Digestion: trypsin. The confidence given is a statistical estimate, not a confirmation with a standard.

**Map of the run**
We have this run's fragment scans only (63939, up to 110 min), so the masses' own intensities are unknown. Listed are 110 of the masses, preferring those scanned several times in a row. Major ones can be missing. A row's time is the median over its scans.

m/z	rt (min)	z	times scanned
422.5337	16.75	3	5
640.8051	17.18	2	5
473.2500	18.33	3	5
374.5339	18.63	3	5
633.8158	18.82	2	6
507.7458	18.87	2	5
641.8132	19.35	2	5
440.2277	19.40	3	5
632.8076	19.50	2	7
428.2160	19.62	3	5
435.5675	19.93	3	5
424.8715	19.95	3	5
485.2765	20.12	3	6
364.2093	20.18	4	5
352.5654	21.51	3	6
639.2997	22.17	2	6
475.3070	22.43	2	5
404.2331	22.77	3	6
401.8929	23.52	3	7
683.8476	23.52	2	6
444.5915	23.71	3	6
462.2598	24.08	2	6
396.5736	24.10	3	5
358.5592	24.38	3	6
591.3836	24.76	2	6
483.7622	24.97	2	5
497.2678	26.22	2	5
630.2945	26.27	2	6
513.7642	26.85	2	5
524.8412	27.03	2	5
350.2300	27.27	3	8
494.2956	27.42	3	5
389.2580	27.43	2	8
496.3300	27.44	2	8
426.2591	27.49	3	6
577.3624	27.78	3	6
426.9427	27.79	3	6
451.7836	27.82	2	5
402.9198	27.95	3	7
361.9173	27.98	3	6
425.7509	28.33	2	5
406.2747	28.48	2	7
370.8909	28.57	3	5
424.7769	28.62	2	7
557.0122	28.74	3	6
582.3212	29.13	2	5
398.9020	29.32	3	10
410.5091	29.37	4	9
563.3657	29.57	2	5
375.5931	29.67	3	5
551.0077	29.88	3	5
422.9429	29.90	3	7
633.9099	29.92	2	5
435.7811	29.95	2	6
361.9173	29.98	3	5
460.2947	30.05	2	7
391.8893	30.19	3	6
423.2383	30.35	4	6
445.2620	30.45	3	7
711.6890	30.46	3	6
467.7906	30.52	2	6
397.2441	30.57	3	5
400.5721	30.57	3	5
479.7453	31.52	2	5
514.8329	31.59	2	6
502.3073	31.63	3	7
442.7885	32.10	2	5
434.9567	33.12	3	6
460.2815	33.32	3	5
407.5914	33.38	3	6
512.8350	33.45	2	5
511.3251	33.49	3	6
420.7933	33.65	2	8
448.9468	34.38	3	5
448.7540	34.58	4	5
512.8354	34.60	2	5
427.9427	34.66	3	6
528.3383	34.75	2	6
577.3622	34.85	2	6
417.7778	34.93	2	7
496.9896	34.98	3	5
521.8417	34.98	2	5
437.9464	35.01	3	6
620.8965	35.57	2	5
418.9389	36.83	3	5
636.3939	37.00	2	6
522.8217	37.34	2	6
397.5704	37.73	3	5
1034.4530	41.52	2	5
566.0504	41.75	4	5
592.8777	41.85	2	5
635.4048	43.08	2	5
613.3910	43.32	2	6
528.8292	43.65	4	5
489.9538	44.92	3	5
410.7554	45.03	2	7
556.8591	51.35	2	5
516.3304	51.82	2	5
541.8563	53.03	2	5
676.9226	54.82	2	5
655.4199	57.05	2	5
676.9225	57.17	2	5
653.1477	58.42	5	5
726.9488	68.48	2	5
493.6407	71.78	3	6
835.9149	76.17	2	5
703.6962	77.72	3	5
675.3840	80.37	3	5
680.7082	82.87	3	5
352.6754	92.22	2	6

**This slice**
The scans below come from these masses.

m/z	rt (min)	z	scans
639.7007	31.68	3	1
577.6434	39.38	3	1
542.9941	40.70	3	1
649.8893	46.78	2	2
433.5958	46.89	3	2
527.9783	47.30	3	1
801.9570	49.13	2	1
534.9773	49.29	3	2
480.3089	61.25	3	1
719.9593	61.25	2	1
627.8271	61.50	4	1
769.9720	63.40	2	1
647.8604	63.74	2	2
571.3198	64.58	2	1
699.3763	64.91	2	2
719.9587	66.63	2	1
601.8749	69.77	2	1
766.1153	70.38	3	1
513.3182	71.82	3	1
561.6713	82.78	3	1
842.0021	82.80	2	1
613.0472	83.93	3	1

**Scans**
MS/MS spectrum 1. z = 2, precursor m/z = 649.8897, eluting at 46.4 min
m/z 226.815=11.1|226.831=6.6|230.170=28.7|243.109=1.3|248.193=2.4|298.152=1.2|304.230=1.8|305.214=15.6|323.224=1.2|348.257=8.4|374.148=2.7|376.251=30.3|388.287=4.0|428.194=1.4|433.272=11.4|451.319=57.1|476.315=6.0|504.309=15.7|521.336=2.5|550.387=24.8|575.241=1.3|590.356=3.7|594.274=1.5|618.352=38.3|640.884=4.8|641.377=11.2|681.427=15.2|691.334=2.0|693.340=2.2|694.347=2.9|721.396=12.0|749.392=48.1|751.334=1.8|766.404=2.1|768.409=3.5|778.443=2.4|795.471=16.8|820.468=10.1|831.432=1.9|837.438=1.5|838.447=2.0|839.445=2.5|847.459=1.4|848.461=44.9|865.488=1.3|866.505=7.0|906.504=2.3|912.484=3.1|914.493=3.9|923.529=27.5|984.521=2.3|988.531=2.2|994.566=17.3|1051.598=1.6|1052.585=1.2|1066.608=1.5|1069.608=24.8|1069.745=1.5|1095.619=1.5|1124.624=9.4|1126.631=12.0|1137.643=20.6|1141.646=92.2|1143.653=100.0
Top candidate: (+304.21)-AGANMVK(+304.21)
ID confidence: 99%
Assigned peaks:
* 451.319 = y1
* 749.392 = b5
* 848.461 = b6
* 618.352 = b4
* 376.251 = b1
* 923.529 = y6
* 550.387 = y2
* 795.471 = y4
* 504.309 = b3
* 305.214 = tag ion
* 681.427 = y3
* 721.396 = a5
* 433.272 = b2
* 641.377 = p-NH3^2
* 820.468 = a6
* 348.257 = a1
* 866.505 = y5
* 476.315 = a3
* 640.884 = p-H2O^2
* 590.356 = a4
* 374.148 = int GANM
* 778.443 = y4-NH3
* 906.504 = y6-NH3
* 831.432 = b6-NH3
* 243.109 = int GAN

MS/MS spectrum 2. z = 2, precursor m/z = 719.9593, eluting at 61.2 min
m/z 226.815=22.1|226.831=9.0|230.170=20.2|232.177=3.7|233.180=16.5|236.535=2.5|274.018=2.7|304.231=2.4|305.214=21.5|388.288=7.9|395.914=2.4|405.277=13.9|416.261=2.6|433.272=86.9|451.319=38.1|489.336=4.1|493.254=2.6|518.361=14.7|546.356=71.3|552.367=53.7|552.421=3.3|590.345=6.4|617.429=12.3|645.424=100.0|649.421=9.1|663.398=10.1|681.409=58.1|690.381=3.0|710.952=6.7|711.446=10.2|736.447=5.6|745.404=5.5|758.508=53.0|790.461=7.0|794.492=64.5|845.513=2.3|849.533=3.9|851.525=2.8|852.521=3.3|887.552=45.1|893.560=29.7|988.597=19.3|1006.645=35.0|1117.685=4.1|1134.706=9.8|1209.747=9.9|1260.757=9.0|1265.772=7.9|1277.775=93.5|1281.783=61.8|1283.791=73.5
Top candidate: (+304.21)-QLVIETK(+304.21)
ID confidence: 99%
Assigned peaks:
* 645.424 = b3
* 433.272 = b1
* 546.356 = b2
* 794.492 = y4
* 681.409 = y3
* 552.367 = y2
* 758.508 = b4
* 887.552 = b5
* 451.319 = y1
* 1006.645 = y6
* 893.560 = y5
* 305.214 = tag ion
* 988.597 = b6
* 518.361 = a2
* 405.277 = a1
* 617.429 = a3
* 711.446 = p-NH3^2
* 663.398 = y3-H2O
* 710.952 = p-H2O^2
Looks chimeric with: (+304.21)-GLDLSPTK(+304.21), charge 2, m/z 719.94; its peaks: b3 590.345, y3 649.421, y4 736.447, b5 790.461, y5 849.533

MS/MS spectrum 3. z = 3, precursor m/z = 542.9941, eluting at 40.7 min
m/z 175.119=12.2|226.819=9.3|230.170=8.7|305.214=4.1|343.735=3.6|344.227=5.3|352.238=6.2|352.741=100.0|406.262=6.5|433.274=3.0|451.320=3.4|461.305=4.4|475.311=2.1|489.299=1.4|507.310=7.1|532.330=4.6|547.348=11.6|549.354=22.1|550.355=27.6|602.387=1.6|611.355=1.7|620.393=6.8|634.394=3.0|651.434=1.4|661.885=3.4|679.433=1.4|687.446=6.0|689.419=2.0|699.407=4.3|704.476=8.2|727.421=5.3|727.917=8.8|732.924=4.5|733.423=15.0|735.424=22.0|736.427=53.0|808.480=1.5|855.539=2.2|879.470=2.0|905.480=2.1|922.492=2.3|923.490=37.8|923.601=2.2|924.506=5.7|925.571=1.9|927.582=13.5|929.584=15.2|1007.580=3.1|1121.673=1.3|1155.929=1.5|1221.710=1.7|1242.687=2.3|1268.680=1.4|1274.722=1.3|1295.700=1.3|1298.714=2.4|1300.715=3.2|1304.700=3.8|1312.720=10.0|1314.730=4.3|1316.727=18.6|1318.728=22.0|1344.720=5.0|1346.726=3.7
Top candidate: (+304.21)-TTLSTDPK(+304.21)R
ID confidence: 99%
Assigned peaks:
* 352.741 = y3^2
* 175.119 = y1
* 704.476 = y3
* 507.310 = b2
* 620.393 = b3
* 406.262 = b1
* 687.446 = y3-NH3
* 344.227 = y3-NH3^2
* 305.214 = tag ion
* 1007.580 = y6
* 689.419 = b4-H2O
* 1221.710 = y8
* 611.355 = y8^2
* 602.387 = b3-H2O
* 808.480 = b5
* 489.299 = b2-H2O

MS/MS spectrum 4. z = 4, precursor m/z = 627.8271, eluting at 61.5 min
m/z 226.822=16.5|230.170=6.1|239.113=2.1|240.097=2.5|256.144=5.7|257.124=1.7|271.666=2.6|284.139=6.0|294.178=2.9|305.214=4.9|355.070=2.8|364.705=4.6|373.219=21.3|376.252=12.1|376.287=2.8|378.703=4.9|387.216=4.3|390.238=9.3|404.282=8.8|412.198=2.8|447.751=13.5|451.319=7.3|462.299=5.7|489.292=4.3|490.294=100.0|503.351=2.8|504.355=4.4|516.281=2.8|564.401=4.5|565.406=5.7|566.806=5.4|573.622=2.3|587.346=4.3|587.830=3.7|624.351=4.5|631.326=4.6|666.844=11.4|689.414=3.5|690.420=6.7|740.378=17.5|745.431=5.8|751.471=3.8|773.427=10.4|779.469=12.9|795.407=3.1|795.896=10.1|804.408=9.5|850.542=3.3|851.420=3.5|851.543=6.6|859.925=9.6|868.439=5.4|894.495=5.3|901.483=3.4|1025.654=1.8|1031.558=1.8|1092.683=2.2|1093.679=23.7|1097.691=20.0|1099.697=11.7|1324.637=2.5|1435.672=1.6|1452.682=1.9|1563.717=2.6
Top candidate: (+304.21)-ANPWQQFAETHN(+0.98)K(+304.21)GDR
ID confidence: 99%
Assigned peaks:
* 490.294 = b2
* 740.378 = y10^2
* 447.751 = y5^2
* 779.469 = y4
* 376.252 = b1
* 666.844 = y9^2
* 773.427 = b4
* 795.896 = y11-NH3^2
* 859.925 = y12-NH3^2
* 804.408 = y11^2
* 390.238 = y4^2
* 284.139 = int PW
* 745.431 = a4
* 256.144 = int PW-CO
* 462.299 = a2
* 566.806 = y7^2
* 868.439 = y12^2
* 894.495 = y5
* 305.214 = tag ion
* 631.326 = y8^2
* 587.346 = b3
* 901.483 = b5
* 795.407 = y11-H2O^2
* 516.281 = y6^2
* 412.198 = int PWQ
* 239.113 = int TH
* 1031.558 = y6
* 257.124 = int QQ

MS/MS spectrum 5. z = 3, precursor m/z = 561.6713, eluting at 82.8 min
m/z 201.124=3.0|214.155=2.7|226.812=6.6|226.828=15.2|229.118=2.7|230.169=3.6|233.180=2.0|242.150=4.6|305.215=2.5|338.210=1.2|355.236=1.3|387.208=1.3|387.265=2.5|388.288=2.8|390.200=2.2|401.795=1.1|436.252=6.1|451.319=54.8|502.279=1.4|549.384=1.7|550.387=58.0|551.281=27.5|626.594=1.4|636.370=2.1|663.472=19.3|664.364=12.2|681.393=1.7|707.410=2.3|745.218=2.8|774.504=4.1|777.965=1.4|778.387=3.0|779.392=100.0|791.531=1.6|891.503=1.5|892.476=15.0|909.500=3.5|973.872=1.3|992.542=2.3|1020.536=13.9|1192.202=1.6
Top candidate: (+304.21)-MDLDLQIVK(+304.21)
ID confidence: 99%
Assigned peaks:
* 779.392 = b4
* 550.387 = y2
* 451.319 = y1
* 551.281 = b2
* 663.472 = y3
* 892.476 = b5
* 1020.536 = b6
* 664.364 = b3
* 436.252 = b1
* 242.150 = int LQ
* 774.504 = y4-NH3
* 201.124 = int DL-CO
* 229.118 = int DL
* 214.155 = int LQ-CO
* 305.215 = tag ion
* 992.542 = a6
* 636.370 = a3
* 791.531 = y4
* 355.236 = int LQI

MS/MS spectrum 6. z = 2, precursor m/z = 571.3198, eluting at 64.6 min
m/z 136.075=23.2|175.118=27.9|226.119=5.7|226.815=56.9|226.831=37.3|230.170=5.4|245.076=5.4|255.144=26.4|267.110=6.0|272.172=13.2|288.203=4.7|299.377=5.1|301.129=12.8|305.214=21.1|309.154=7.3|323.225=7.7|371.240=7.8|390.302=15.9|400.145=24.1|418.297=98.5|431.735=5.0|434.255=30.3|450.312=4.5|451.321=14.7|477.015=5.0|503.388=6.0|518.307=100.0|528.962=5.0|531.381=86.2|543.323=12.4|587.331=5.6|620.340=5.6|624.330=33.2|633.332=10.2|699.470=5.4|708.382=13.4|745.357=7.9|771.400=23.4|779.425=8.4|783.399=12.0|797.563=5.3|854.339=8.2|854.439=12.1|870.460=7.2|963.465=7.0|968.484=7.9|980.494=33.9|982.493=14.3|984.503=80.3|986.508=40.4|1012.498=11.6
Top candidate: (+304.21)-GFN(+0.98)FVPR
ID confidence: 99%
Assigned peaks:
* 518.307 = y4
* 624.330 = b3
* 175.118 = y1
* 255.144 = y2-NH3
* 771.400 = b4
* 305.214 = tag ion
* 272.172 = y2
* 633.332 = y5
* 371.240 = y3
* 870.460 = b5

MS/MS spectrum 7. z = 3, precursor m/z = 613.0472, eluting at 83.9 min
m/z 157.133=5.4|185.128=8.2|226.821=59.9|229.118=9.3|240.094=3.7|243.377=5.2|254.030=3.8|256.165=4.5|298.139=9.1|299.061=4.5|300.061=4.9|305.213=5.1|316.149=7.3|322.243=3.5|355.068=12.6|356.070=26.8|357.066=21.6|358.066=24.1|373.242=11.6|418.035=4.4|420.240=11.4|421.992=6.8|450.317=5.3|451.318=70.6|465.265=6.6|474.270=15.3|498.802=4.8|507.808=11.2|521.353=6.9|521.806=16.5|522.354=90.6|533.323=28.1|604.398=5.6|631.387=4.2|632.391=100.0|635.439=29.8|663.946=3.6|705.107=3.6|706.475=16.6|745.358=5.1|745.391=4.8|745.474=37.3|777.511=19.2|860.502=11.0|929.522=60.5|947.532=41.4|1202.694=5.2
Top candidate: (+304.21)-DLVLN(+0.98)SIAALAK(+304.21)
ID confidence: 99%
Assigned peaks:
* 632.391 = b3
* 522.354 = y2
* 451.318 = y1
* 929.522 = b6-H2O
* 947.532 = b6
* 745.474 = b4
* 635.439 = y3
* 533.323 = b2
* 777.511 = y5
* 706.475 = y4
* 420.240 = b1
* 860.502 = b5
* 229.118 = int LN(+0.98)
* 298.139 = int LN(+0.98)S-H2O
* 185.128 = int IA
* 316.149 = int LN(+0.98)S
* 604.398 = a3
* 157.133 = int IA-CO
* 1202.694 = b9
* 305.213 = tag ion
* 256.165 = int IAA

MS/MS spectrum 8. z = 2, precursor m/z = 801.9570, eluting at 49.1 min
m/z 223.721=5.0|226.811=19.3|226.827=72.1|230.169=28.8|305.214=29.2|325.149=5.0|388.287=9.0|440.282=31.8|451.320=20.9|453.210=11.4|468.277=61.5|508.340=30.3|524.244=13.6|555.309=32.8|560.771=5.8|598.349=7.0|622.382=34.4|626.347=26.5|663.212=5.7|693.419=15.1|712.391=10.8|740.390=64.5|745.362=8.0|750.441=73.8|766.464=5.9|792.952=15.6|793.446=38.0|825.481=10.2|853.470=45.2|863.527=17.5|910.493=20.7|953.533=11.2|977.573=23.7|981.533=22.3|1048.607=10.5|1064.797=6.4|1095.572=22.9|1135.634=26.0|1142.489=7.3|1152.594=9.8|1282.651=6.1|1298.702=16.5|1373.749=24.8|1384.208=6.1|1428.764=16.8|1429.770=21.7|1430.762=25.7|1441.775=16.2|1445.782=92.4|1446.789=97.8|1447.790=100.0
Top candidate: (+304.21)-YSANLGANGK(+304.21)
ID confidence: 99%
Assigned peaks:
* 750.441 = y5
* 740.390 = b4
* 468.277 = b1
* 853.470 = b5
* 793.446 = p-NH3^2
* 622.382 = y3
* 555.309 = b2
* 440.282 = a1
* 508.340 = y2
* 305.214 = tag ion
* 626.347 = b3
* 1135.634 = y9
* 977.573 = y7
* 1095.572 = b8
* 981.533 = b7
* 451.320 = y1
* 910.493 = b6
* 863.527 = y6
* 792.952 = p-H2O^2
* 693.419 = y4
* 953.533 = a7
* 712.391 = a4
* 1048.607 = y8
* 825.481 = a5
* 1152.594 = b9
* 598.349 = a3

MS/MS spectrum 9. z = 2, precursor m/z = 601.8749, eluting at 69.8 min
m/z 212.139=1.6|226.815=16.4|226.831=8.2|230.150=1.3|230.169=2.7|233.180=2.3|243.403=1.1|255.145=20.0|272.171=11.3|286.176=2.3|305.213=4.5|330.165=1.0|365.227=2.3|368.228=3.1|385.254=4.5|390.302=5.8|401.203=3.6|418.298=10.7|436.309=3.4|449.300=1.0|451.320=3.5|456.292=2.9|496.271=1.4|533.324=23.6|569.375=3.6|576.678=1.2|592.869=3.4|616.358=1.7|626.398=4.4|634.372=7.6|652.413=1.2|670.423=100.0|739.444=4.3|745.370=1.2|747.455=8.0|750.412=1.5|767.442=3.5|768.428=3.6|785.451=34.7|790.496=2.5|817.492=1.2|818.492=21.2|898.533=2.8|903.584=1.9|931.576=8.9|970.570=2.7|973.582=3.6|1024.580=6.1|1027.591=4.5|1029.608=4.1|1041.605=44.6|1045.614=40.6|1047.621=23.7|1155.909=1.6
Top candidate: (+304.21)-LN(+0.98)TLALPR
ID confidence: 99%
Assigned peaks:
* 670.423 = y6
* 785.451 = y7
* 533.324 = b2
* 818.492 = b5
* 255.145 = y2-NH3
* 272.171 = y2
* 418.298 = b1
* 931.576 = b6
* 747.455 = b4
* 634.372 = b3
* 390.302 = a1
* 385.254 = y3
* 305.213 = tag ion
* 569.375 = y5
* 401.203 = int N(+0.98)TLA
* 768.428 = y7-NH3
* 767.442 = y7-H2O
* 592.869 = p-H2O^2
* 368.228 = y3-NH3
* 456.292 = y4
* 790.496 = a5
* 286.176 = int TLA
* 903.584 = a6
* 616.358 = b3-H2O
* 652.413 = y6-H2O
* 330.165 = int N(+0.98)TL

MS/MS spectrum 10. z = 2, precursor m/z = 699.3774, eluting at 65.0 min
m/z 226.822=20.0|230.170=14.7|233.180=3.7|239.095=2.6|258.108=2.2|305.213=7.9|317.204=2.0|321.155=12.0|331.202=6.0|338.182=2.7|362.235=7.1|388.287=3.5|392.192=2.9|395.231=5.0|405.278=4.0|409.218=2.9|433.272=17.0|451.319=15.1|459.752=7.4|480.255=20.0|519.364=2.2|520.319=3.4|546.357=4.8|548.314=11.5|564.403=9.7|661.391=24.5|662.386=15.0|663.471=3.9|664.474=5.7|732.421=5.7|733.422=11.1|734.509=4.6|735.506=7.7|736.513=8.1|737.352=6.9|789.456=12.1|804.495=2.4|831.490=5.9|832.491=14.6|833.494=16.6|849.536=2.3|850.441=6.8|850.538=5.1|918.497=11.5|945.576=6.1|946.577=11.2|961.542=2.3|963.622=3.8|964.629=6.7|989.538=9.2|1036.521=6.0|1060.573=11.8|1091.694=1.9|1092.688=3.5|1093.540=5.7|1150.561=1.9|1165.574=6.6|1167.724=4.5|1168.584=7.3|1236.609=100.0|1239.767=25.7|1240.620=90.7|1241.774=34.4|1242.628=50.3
Top candidate: (+304.21)-GWLQEAAYR
ID confidence: 99%
Assigned peaks:
* 661.391 = b3
* 480.255 = y4
* 789.456 = b4
* 321.155 = y2-NH3
* 1060.573 = b7
* 548.314 = b2
* 918.497 = b5
* 989.538 = b6
* 305.213 = tag ion
* 362.235 = b1
* 737.352 = y6
* 850.441 = y7
* 1036.521 = y8
* 520.319 = a2
* 409.218 = y3
* 392.192 = y3-NH3
* 338.182 = y2
* 961.542 = a6
Looks chimeric with: (+304.21)-QIDAVLK(+304.21), charge 2, m/z 697.95; its peaks: y1 451.319, b2 546.357, y2 564.403, y3 663.471, b4 732.421, y4 734.509, b5 831.490, y5 849.536

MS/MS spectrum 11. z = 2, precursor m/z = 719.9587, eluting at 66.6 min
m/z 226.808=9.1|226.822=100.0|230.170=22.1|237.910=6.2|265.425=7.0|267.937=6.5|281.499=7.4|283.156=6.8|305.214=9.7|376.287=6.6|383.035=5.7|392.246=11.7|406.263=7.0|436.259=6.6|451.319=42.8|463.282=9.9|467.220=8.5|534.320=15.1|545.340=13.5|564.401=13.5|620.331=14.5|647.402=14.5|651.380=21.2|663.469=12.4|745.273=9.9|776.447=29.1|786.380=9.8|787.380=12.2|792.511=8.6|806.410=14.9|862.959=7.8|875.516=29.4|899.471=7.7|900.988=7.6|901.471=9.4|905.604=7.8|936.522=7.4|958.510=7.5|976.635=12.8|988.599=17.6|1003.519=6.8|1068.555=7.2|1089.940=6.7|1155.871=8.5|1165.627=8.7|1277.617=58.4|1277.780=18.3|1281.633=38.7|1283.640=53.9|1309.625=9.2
Top candidate: (+304.21)-SAAIEVLK(+304.21)
ID confidence: 99%
Assigned peaks:
* 451.319 = y1
* 875.516 = b6
* 776.447 = b5
* 988.599 = b7
* 534.320 = b3
* 647.402 = b4
* 564.401 = y2
* 976.635 = y6
* 663.469 = y3
* 392.246 = b1
* 463.282 = b2
* 305.214 = tag ion
* 792.511 = y4
* 905.604 = y5

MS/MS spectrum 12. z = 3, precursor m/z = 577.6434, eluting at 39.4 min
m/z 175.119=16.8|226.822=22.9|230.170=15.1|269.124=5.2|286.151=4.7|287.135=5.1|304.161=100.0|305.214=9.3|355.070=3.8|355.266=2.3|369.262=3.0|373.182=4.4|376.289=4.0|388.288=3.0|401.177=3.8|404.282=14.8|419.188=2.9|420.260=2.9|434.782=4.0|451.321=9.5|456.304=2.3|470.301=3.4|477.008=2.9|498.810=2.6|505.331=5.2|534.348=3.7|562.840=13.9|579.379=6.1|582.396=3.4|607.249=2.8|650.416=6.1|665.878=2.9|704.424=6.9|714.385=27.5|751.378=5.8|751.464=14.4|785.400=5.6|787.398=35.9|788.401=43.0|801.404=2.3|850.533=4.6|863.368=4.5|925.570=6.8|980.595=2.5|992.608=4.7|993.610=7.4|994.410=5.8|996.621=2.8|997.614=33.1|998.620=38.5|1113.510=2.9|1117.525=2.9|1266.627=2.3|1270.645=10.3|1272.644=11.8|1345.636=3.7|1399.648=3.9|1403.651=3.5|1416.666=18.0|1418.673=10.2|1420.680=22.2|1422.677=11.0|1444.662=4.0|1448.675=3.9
Top candidate: (+304.21)-K(+304.21)MAGQMGN(+0.98)ER
ID confidence: 99%
Assigned peaks:
* 304.161 = y2
* 714.385 = b8^2
* 175.119 = y1
* 562.840 = b5^2
* 305.214 = tag ion
* 994.410 = y9
* 287.135 = y2-NH3
* 286.151 = y2-H2O
* 863.368 = y8
* 434.782 = b2^2
* 401.177 = y3-H2O
* 470.301 = b3^2
* 369.262 = b1^2
* 419.188 = y3
* 607.249 = y5
* 996.621 = b4
* 498.810 = b4^2

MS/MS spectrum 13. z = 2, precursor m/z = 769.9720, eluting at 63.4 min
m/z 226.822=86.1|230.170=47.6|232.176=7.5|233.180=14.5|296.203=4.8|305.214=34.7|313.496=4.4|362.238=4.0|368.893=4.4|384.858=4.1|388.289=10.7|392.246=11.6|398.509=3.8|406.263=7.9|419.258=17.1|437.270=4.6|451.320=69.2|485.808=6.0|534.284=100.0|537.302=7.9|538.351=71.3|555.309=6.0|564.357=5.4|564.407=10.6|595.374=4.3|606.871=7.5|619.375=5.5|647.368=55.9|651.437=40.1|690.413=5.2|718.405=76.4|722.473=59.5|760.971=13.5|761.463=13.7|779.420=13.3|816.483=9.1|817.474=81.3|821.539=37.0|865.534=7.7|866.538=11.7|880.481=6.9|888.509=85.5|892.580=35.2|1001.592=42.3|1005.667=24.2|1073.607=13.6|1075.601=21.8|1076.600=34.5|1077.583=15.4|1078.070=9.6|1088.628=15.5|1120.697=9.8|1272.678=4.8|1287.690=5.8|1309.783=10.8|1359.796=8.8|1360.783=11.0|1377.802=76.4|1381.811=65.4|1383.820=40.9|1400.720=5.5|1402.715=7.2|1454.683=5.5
Top candidate: (+304.21)-NDIAVAISK(+304.21)
ID confidence: 99%
Assigned peaks:
* 534.284 = b2
* 888.509 = b6
* 817.474 = b5
* 718.405 = b4
* 538.351 = y2
* 451.320 = y1
* 722.473 = y4
* 647.368 = b3
* 1001.592 = b7
* 651.437 = y3
* 821.539 = y5
* 892.580 = y6
* 305.214 = tag ion
* 1005.667 = y7
* 419.258 = b1
* 1088.628 = b8
* 761.463 = p-NH3^2
* 760.971 = p-H2O^2
* 1120.697 = y8
* 619.375 = a3
* 690.413 = a4

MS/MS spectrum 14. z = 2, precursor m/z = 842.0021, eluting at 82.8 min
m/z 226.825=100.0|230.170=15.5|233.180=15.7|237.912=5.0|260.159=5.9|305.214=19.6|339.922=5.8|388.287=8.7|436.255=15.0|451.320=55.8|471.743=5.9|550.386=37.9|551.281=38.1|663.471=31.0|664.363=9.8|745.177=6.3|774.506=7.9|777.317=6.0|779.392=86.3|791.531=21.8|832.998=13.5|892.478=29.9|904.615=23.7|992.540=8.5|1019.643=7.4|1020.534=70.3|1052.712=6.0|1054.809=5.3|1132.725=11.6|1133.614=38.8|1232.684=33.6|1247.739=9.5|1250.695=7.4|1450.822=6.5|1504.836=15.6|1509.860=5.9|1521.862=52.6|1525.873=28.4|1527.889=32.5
The same neutral mass as scan 5, in a different charge state and at about the same time. Recurring here: scan 5's b3, b4, b5, b6, y1, y2, y3 and y4.
Top candidate: (+304.21)-MDLDLQIVK(+304.21)
ID confidence: 99%
Assigned peaks:
* 779.392 = b4
* 1020.534 = b6
* 451.320 = y1
* 1133.614 = b7
* 551.281 = b2
* 550.386 = y2
* 1232.684 = b8
* 663.471 = y3
* 892.478 = b5
* 904.615 = y5
* 791.531 = y4
* 305.214 = tag ion
* 436.255 = b1
* 832.998 = p-H2O^2
* 1132.725 = y7
* 664.363 = b3
* 992.540 = a6
* 774.506 = y4-NH3
* 1019.643 = y6

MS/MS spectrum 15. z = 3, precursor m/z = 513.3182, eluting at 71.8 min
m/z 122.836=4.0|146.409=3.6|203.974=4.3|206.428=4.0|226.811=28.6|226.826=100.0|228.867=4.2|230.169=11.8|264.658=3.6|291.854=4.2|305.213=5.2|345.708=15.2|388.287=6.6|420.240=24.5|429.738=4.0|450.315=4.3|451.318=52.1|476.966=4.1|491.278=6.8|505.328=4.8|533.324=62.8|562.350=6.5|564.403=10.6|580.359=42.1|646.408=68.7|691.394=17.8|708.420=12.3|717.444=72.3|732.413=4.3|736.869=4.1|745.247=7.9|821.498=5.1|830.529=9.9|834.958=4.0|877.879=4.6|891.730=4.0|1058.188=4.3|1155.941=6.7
Top candidate: (+304.21)-DLLALQEK(+304.21)
ID confidence: 99%
Assigned peaks:
* 717.444 = b4
* 646.408 = b3
* 533.324 = b2
* 451.318 = y1
* 580.359 = y2
* 420.240 = b1
* 691.394 = y3-NH3
* 345.708 = y3-H2O^2
* 708.420 = y3
* 830.529 = b5
* 562.350 = y2-H2O
* 305.213 = tag ion
* 821.498 = y4
* 505.328 = a2

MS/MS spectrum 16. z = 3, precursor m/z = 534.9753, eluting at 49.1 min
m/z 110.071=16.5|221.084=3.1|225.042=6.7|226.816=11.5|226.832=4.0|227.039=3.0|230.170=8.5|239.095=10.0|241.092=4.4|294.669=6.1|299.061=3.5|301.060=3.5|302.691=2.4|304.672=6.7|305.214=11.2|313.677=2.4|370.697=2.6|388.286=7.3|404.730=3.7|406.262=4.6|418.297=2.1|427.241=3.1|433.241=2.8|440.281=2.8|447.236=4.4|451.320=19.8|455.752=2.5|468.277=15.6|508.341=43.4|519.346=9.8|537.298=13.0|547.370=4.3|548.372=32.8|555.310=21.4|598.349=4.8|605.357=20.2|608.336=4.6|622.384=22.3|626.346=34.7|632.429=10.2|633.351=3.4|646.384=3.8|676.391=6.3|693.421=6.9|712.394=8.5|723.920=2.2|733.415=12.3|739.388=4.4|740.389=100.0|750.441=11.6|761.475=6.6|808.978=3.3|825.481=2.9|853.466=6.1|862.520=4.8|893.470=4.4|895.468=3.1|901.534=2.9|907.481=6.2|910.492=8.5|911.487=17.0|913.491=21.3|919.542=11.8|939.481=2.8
Same neutral mass as scan 8, in a different charge state and at about the same time. The peaks in common include that scan's b4, b5, b6, y1, y2, y3, y4 and y5.
Top candidate: (+304.21)-YSANLGANGK(+304.21)
ID confidence: 99%
Assigned peaks:
* 740.389 = b4
* 508.341 = y2
* 626.346 = b3
* 622.384 = y3
* 555.310 = b2
* 605.357 = y3-NH3
* 451.320 = y1
* 468.277 = b1
* 537.298 = b2-H2O
* 733.415 = y5-NH3
* 750.441 = y5
* 305.214 = tag ion
* 910.492 = b6
* 712.394 = a4
* 693.421 = y4
* 676.391 = y4-NH3
* 853.466 = b5
* 598.349 = a3
* 608.336 = b3-H2O
* 893.470 = b6-NH3
* 825.481 = a5
* 440.281 = a1

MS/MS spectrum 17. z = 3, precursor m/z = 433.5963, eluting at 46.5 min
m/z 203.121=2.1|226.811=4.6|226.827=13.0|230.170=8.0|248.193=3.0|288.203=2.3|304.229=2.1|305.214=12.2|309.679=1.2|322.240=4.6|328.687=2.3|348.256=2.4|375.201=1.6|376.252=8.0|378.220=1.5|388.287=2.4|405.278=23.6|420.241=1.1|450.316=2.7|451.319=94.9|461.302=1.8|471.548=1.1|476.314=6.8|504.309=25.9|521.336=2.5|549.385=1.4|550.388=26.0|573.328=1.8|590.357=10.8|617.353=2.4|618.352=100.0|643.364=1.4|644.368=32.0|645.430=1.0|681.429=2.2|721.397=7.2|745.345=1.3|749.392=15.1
The same neutral mass as scan 1, in a different charge state and at about the same time. Recurring here: scan 1's b1, b3, b4, b5, y1, y2 and y3.
Top candidate: (+304.21)-AGANMVK(+304.21)
ID confidence: 99%
Assigned peaks:
* 618.352 = b4
* 451.319 = y1
* 550.388 = y2
* 504.309 = b3
* 405.278 = a2
* 749.392 = b5
* 305.214 = tag ion
* 590.357 = a4
* 376.252 = b1
* 721.397 = a5
* 476.314 = a3
* 348.256 = a1
* 681.429 = y3

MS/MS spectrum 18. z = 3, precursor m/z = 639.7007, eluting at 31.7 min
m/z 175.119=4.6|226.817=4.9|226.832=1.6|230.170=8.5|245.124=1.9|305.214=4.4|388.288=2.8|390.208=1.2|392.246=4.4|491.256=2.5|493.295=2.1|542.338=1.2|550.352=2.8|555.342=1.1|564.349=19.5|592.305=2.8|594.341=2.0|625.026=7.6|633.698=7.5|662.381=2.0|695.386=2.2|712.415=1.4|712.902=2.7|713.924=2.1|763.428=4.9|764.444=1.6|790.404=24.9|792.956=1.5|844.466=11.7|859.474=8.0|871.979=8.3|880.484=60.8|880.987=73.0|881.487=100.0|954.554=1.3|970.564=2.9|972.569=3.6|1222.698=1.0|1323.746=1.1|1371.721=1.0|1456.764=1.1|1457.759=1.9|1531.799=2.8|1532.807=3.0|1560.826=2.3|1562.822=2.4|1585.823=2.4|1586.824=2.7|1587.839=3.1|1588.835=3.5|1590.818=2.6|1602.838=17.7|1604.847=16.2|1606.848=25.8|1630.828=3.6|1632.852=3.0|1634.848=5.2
Top candidate: (+304.21)-STTTK(+304.21)PTTTGASR
ID confidence: 99%
Assigned peaks:
* 790.404 = y8
* 564.349 = b5^2
* 633.698 = p-H2O^3
* 763.428 = y12^2
* 175.119 = y1
* 392.246 = b1
* 305.214 = tag ion
* 592.305 = y6
* 712.902 = y11^2
* 491.256 = y5
* 695.386 = b4
* 713.924 = b8^2
* 493.295 = b2
* 594.341 = b3
* 662.381 = y10^2
* 245.124 = y2-NH3
* 764.444 = b9^2
* 792.956 = b10^2
* 390.208 = y4
* 555.342 = b5-H2O^2
* 1323.746 = y10
* 1222.698 = y9

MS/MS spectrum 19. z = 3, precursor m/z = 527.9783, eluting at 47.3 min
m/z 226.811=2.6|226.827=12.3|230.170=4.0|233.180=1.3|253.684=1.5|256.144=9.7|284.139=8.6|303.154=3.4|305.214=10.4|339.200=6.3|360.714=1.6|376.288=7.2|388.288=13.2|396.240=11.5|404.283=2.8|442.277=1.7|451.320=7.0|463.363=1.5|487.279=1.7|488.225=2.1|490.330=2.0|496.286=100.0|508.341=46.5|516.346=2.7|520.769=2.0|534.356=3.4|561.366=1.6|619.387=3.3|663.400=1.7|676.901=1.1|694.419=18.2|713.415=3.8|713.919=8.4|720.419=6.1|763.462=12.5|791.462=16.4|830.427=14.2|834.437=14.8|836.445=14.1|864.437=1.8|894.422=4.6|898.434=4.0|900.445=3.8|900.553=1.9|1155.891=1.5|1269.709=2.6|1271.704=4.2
Top candidate: K(+304.21)TEGAPWGK(+304.21)
ID confidence: 80%
Alternative assignments: (+304.21)-KTEGAPWGK(+304.21) [15%]
Assigned peaks for the leading candidate:
* 508.341 = y2
* 694.419 = y3
* 791.462 = b5
* 763.462 = a5
* 305.214 = tag ion
* 451.320 = y1
* 339.200 = y3-NH3^2
* 720.419 = b4
* 534.356 = b2
* 516.346 = b2-H2O
* 490.330 = y2-H2O
* 663.400 = b3
* 360.714 = b4^2

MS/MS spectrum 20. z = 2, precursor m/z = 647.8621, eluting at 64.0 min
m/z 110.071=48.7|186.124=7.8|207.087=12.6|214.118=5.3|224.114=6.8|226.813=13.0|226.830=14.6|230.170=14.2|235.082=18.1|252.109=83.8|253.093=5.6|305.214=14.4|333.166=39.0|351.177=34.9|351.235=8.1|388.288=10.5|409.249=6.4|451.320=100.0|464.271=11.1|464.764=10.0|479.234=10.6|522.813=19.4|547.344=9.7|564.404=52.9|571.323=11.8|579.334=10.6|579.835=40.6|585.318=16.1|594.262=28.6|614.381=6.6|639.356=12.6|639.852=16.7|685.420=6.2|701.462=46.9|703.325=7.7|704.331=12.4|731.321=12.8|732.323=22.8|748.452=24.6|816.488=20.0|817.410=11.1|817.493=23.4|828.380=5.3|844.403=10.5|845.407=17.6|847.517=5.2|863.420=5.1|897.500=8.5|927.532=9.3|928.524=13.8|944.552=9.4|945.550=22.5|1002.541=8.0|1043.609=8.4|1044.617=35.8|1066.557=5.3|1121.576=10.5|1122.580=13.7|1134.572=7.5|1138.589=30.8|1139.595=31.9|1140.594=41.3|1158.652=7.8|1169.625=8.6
Top candidate: unassigned

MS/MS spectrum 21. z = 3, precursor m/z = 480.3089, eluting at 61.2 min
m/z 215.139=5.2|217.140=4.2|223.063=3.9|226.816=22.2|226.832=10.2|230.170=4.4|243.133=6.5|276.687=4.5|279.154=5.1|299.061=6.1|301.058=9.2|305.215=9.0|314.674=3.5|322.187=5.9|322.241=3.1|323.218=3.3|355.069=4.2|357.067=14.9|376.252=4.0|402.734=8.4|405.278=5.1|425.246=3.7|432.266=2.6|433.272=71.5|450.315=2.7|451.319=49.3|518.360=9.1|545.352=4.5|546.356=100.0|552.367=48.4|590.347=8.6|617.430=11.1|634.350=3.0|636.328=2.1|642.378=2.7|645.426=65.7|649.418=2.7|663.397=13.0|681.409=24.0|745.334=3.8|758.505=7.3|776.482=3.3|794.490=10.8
The same neutral mass as scan 2, in a different charge state and at about the same time. Shared peaks include scan 2's b1, b2, b3, b4, y1, y2, y3 and y4.
Top candidate: (+304.21)-QLVIETK(+304.21)
ID confidence: 99%
Assigned peaks:
* 546.356 = b2
* 433.272 = b1
* 645.426 = b3
* 451.319 = y1
* 552.367 = y2
* 681.409 = y3
* 663.397 = y3-H2O
* 617.430 = a3
* 794.490 = y4
* 518.360 = a2
* 305.215 = tag ion
* 758.505 = b4
* 243.133 = int IE
* 215.139 = int IE-CO
* 405.278 = a1
* 276.687 = y2^2
* 776.482 = y4-H2O

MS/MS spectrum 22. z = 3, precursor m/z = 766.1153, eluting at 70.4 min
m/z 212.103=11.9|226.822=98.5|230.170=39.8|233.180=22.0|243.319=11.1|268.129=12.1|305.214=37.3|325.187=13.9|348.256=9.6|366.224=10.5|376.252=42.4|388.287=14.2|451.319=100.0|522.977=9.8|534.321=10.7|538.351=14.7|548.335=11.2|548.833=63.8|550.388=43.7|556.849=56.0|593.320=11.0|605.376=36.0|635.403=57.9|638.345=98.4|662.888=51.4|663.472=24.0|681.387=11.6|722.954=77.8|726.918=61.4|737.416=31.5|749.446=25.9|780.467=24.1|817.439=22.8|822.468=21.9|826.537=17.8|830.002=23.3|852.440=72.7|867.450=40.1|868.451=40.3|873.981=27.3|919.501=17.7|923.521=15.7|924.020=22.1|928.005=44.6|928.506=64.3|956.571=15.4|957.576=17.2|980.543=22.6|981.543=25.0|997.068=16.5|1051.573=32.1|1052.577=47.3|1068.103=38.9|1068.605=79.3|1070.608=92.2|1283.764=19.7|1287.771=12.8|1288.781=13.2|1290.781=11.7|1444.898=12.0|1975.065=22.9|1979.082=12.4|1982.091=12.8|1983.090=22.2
Top candidate: (+304.21)-AFDVN(+0.98)GK(+304.21)EYIVK(+304.21)
ID confidence: 99%
Assigned peaks:
* 451.319 = y1
* 638.345 = b3
* 722.954 = y7^2
* 852.440 = b5
* 550.388 = y2
* 376.252 = b1
* 305.214 = tag ion
* 737.416 = b4
* 873.981 = b10^2
* 780.467 = y8^2
* 663.472 = y3
* 830.002 = y9^2
* 817.439 = b9^2
* 924.020 = b11^2+i
* 826.537 = y4
* 923.521 = b11^2
* 1444.898 = y7
* 348.256 = a1

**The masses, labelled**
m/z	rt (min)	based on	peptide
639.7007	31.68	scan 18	(+304.21)-STTTK(+304.21)PTTTGASR
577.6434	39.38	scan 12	(+304.21)-K(+304.21)MAGQMGN(+0.98)ER
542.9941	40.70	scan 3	(+304.21)-TTLSTDPK(+304.21)R
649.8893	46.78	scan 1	(+304.21)-AGANMVK(+304.21)
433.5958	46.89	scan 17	(+304.21)-AGANMVK(+304.21)
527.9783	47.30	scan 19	K(+304.21)TEGAPWGK(+304.21) (site uncertain)
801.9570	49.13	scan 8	(+304.21)-YSANLGANGK(+304.21)
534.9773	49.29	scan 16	(+304.21)-YSANLGANGK(+304.21)
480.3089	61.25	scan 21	(+304.21)-QLVIETK(+304.21)
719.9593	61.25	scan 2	(+304.21)-QLVIETK(+304.21)
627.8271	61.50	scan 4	(+304.21)-ANPWQQFAETHN(+0.98)K(+304.21)GDR
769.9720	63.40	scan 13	(+304.21)-NDIAVAISK(+304.21)
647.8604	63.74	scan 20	unlabelled
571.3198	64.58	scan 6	(+304.21)-GFN(+0.98)FVPR
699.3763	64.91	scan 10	(+304.21)-GWLQEAAYR
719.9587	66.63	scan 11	(+304.21)-SAAIEVLK(+304.21)
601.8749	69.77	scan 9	(+304.21)-LN(+0.98)TLALPR
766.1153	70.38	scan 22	(+304.21)-AFDVN(+0.98)GK(+304.21)EYIVK(+304.21)
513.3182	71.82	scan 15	(+304.21)-DLLALQEK(+304.21)
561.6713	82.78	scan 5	(+304.21)-MDLDLQIVK(+304.21)
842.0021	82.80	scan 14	(+304.21)-MDLDLQIVK(+304.21)
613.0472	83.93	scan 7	(+304.21)-DLVLN(+0.98)SIAALAK(+304.21)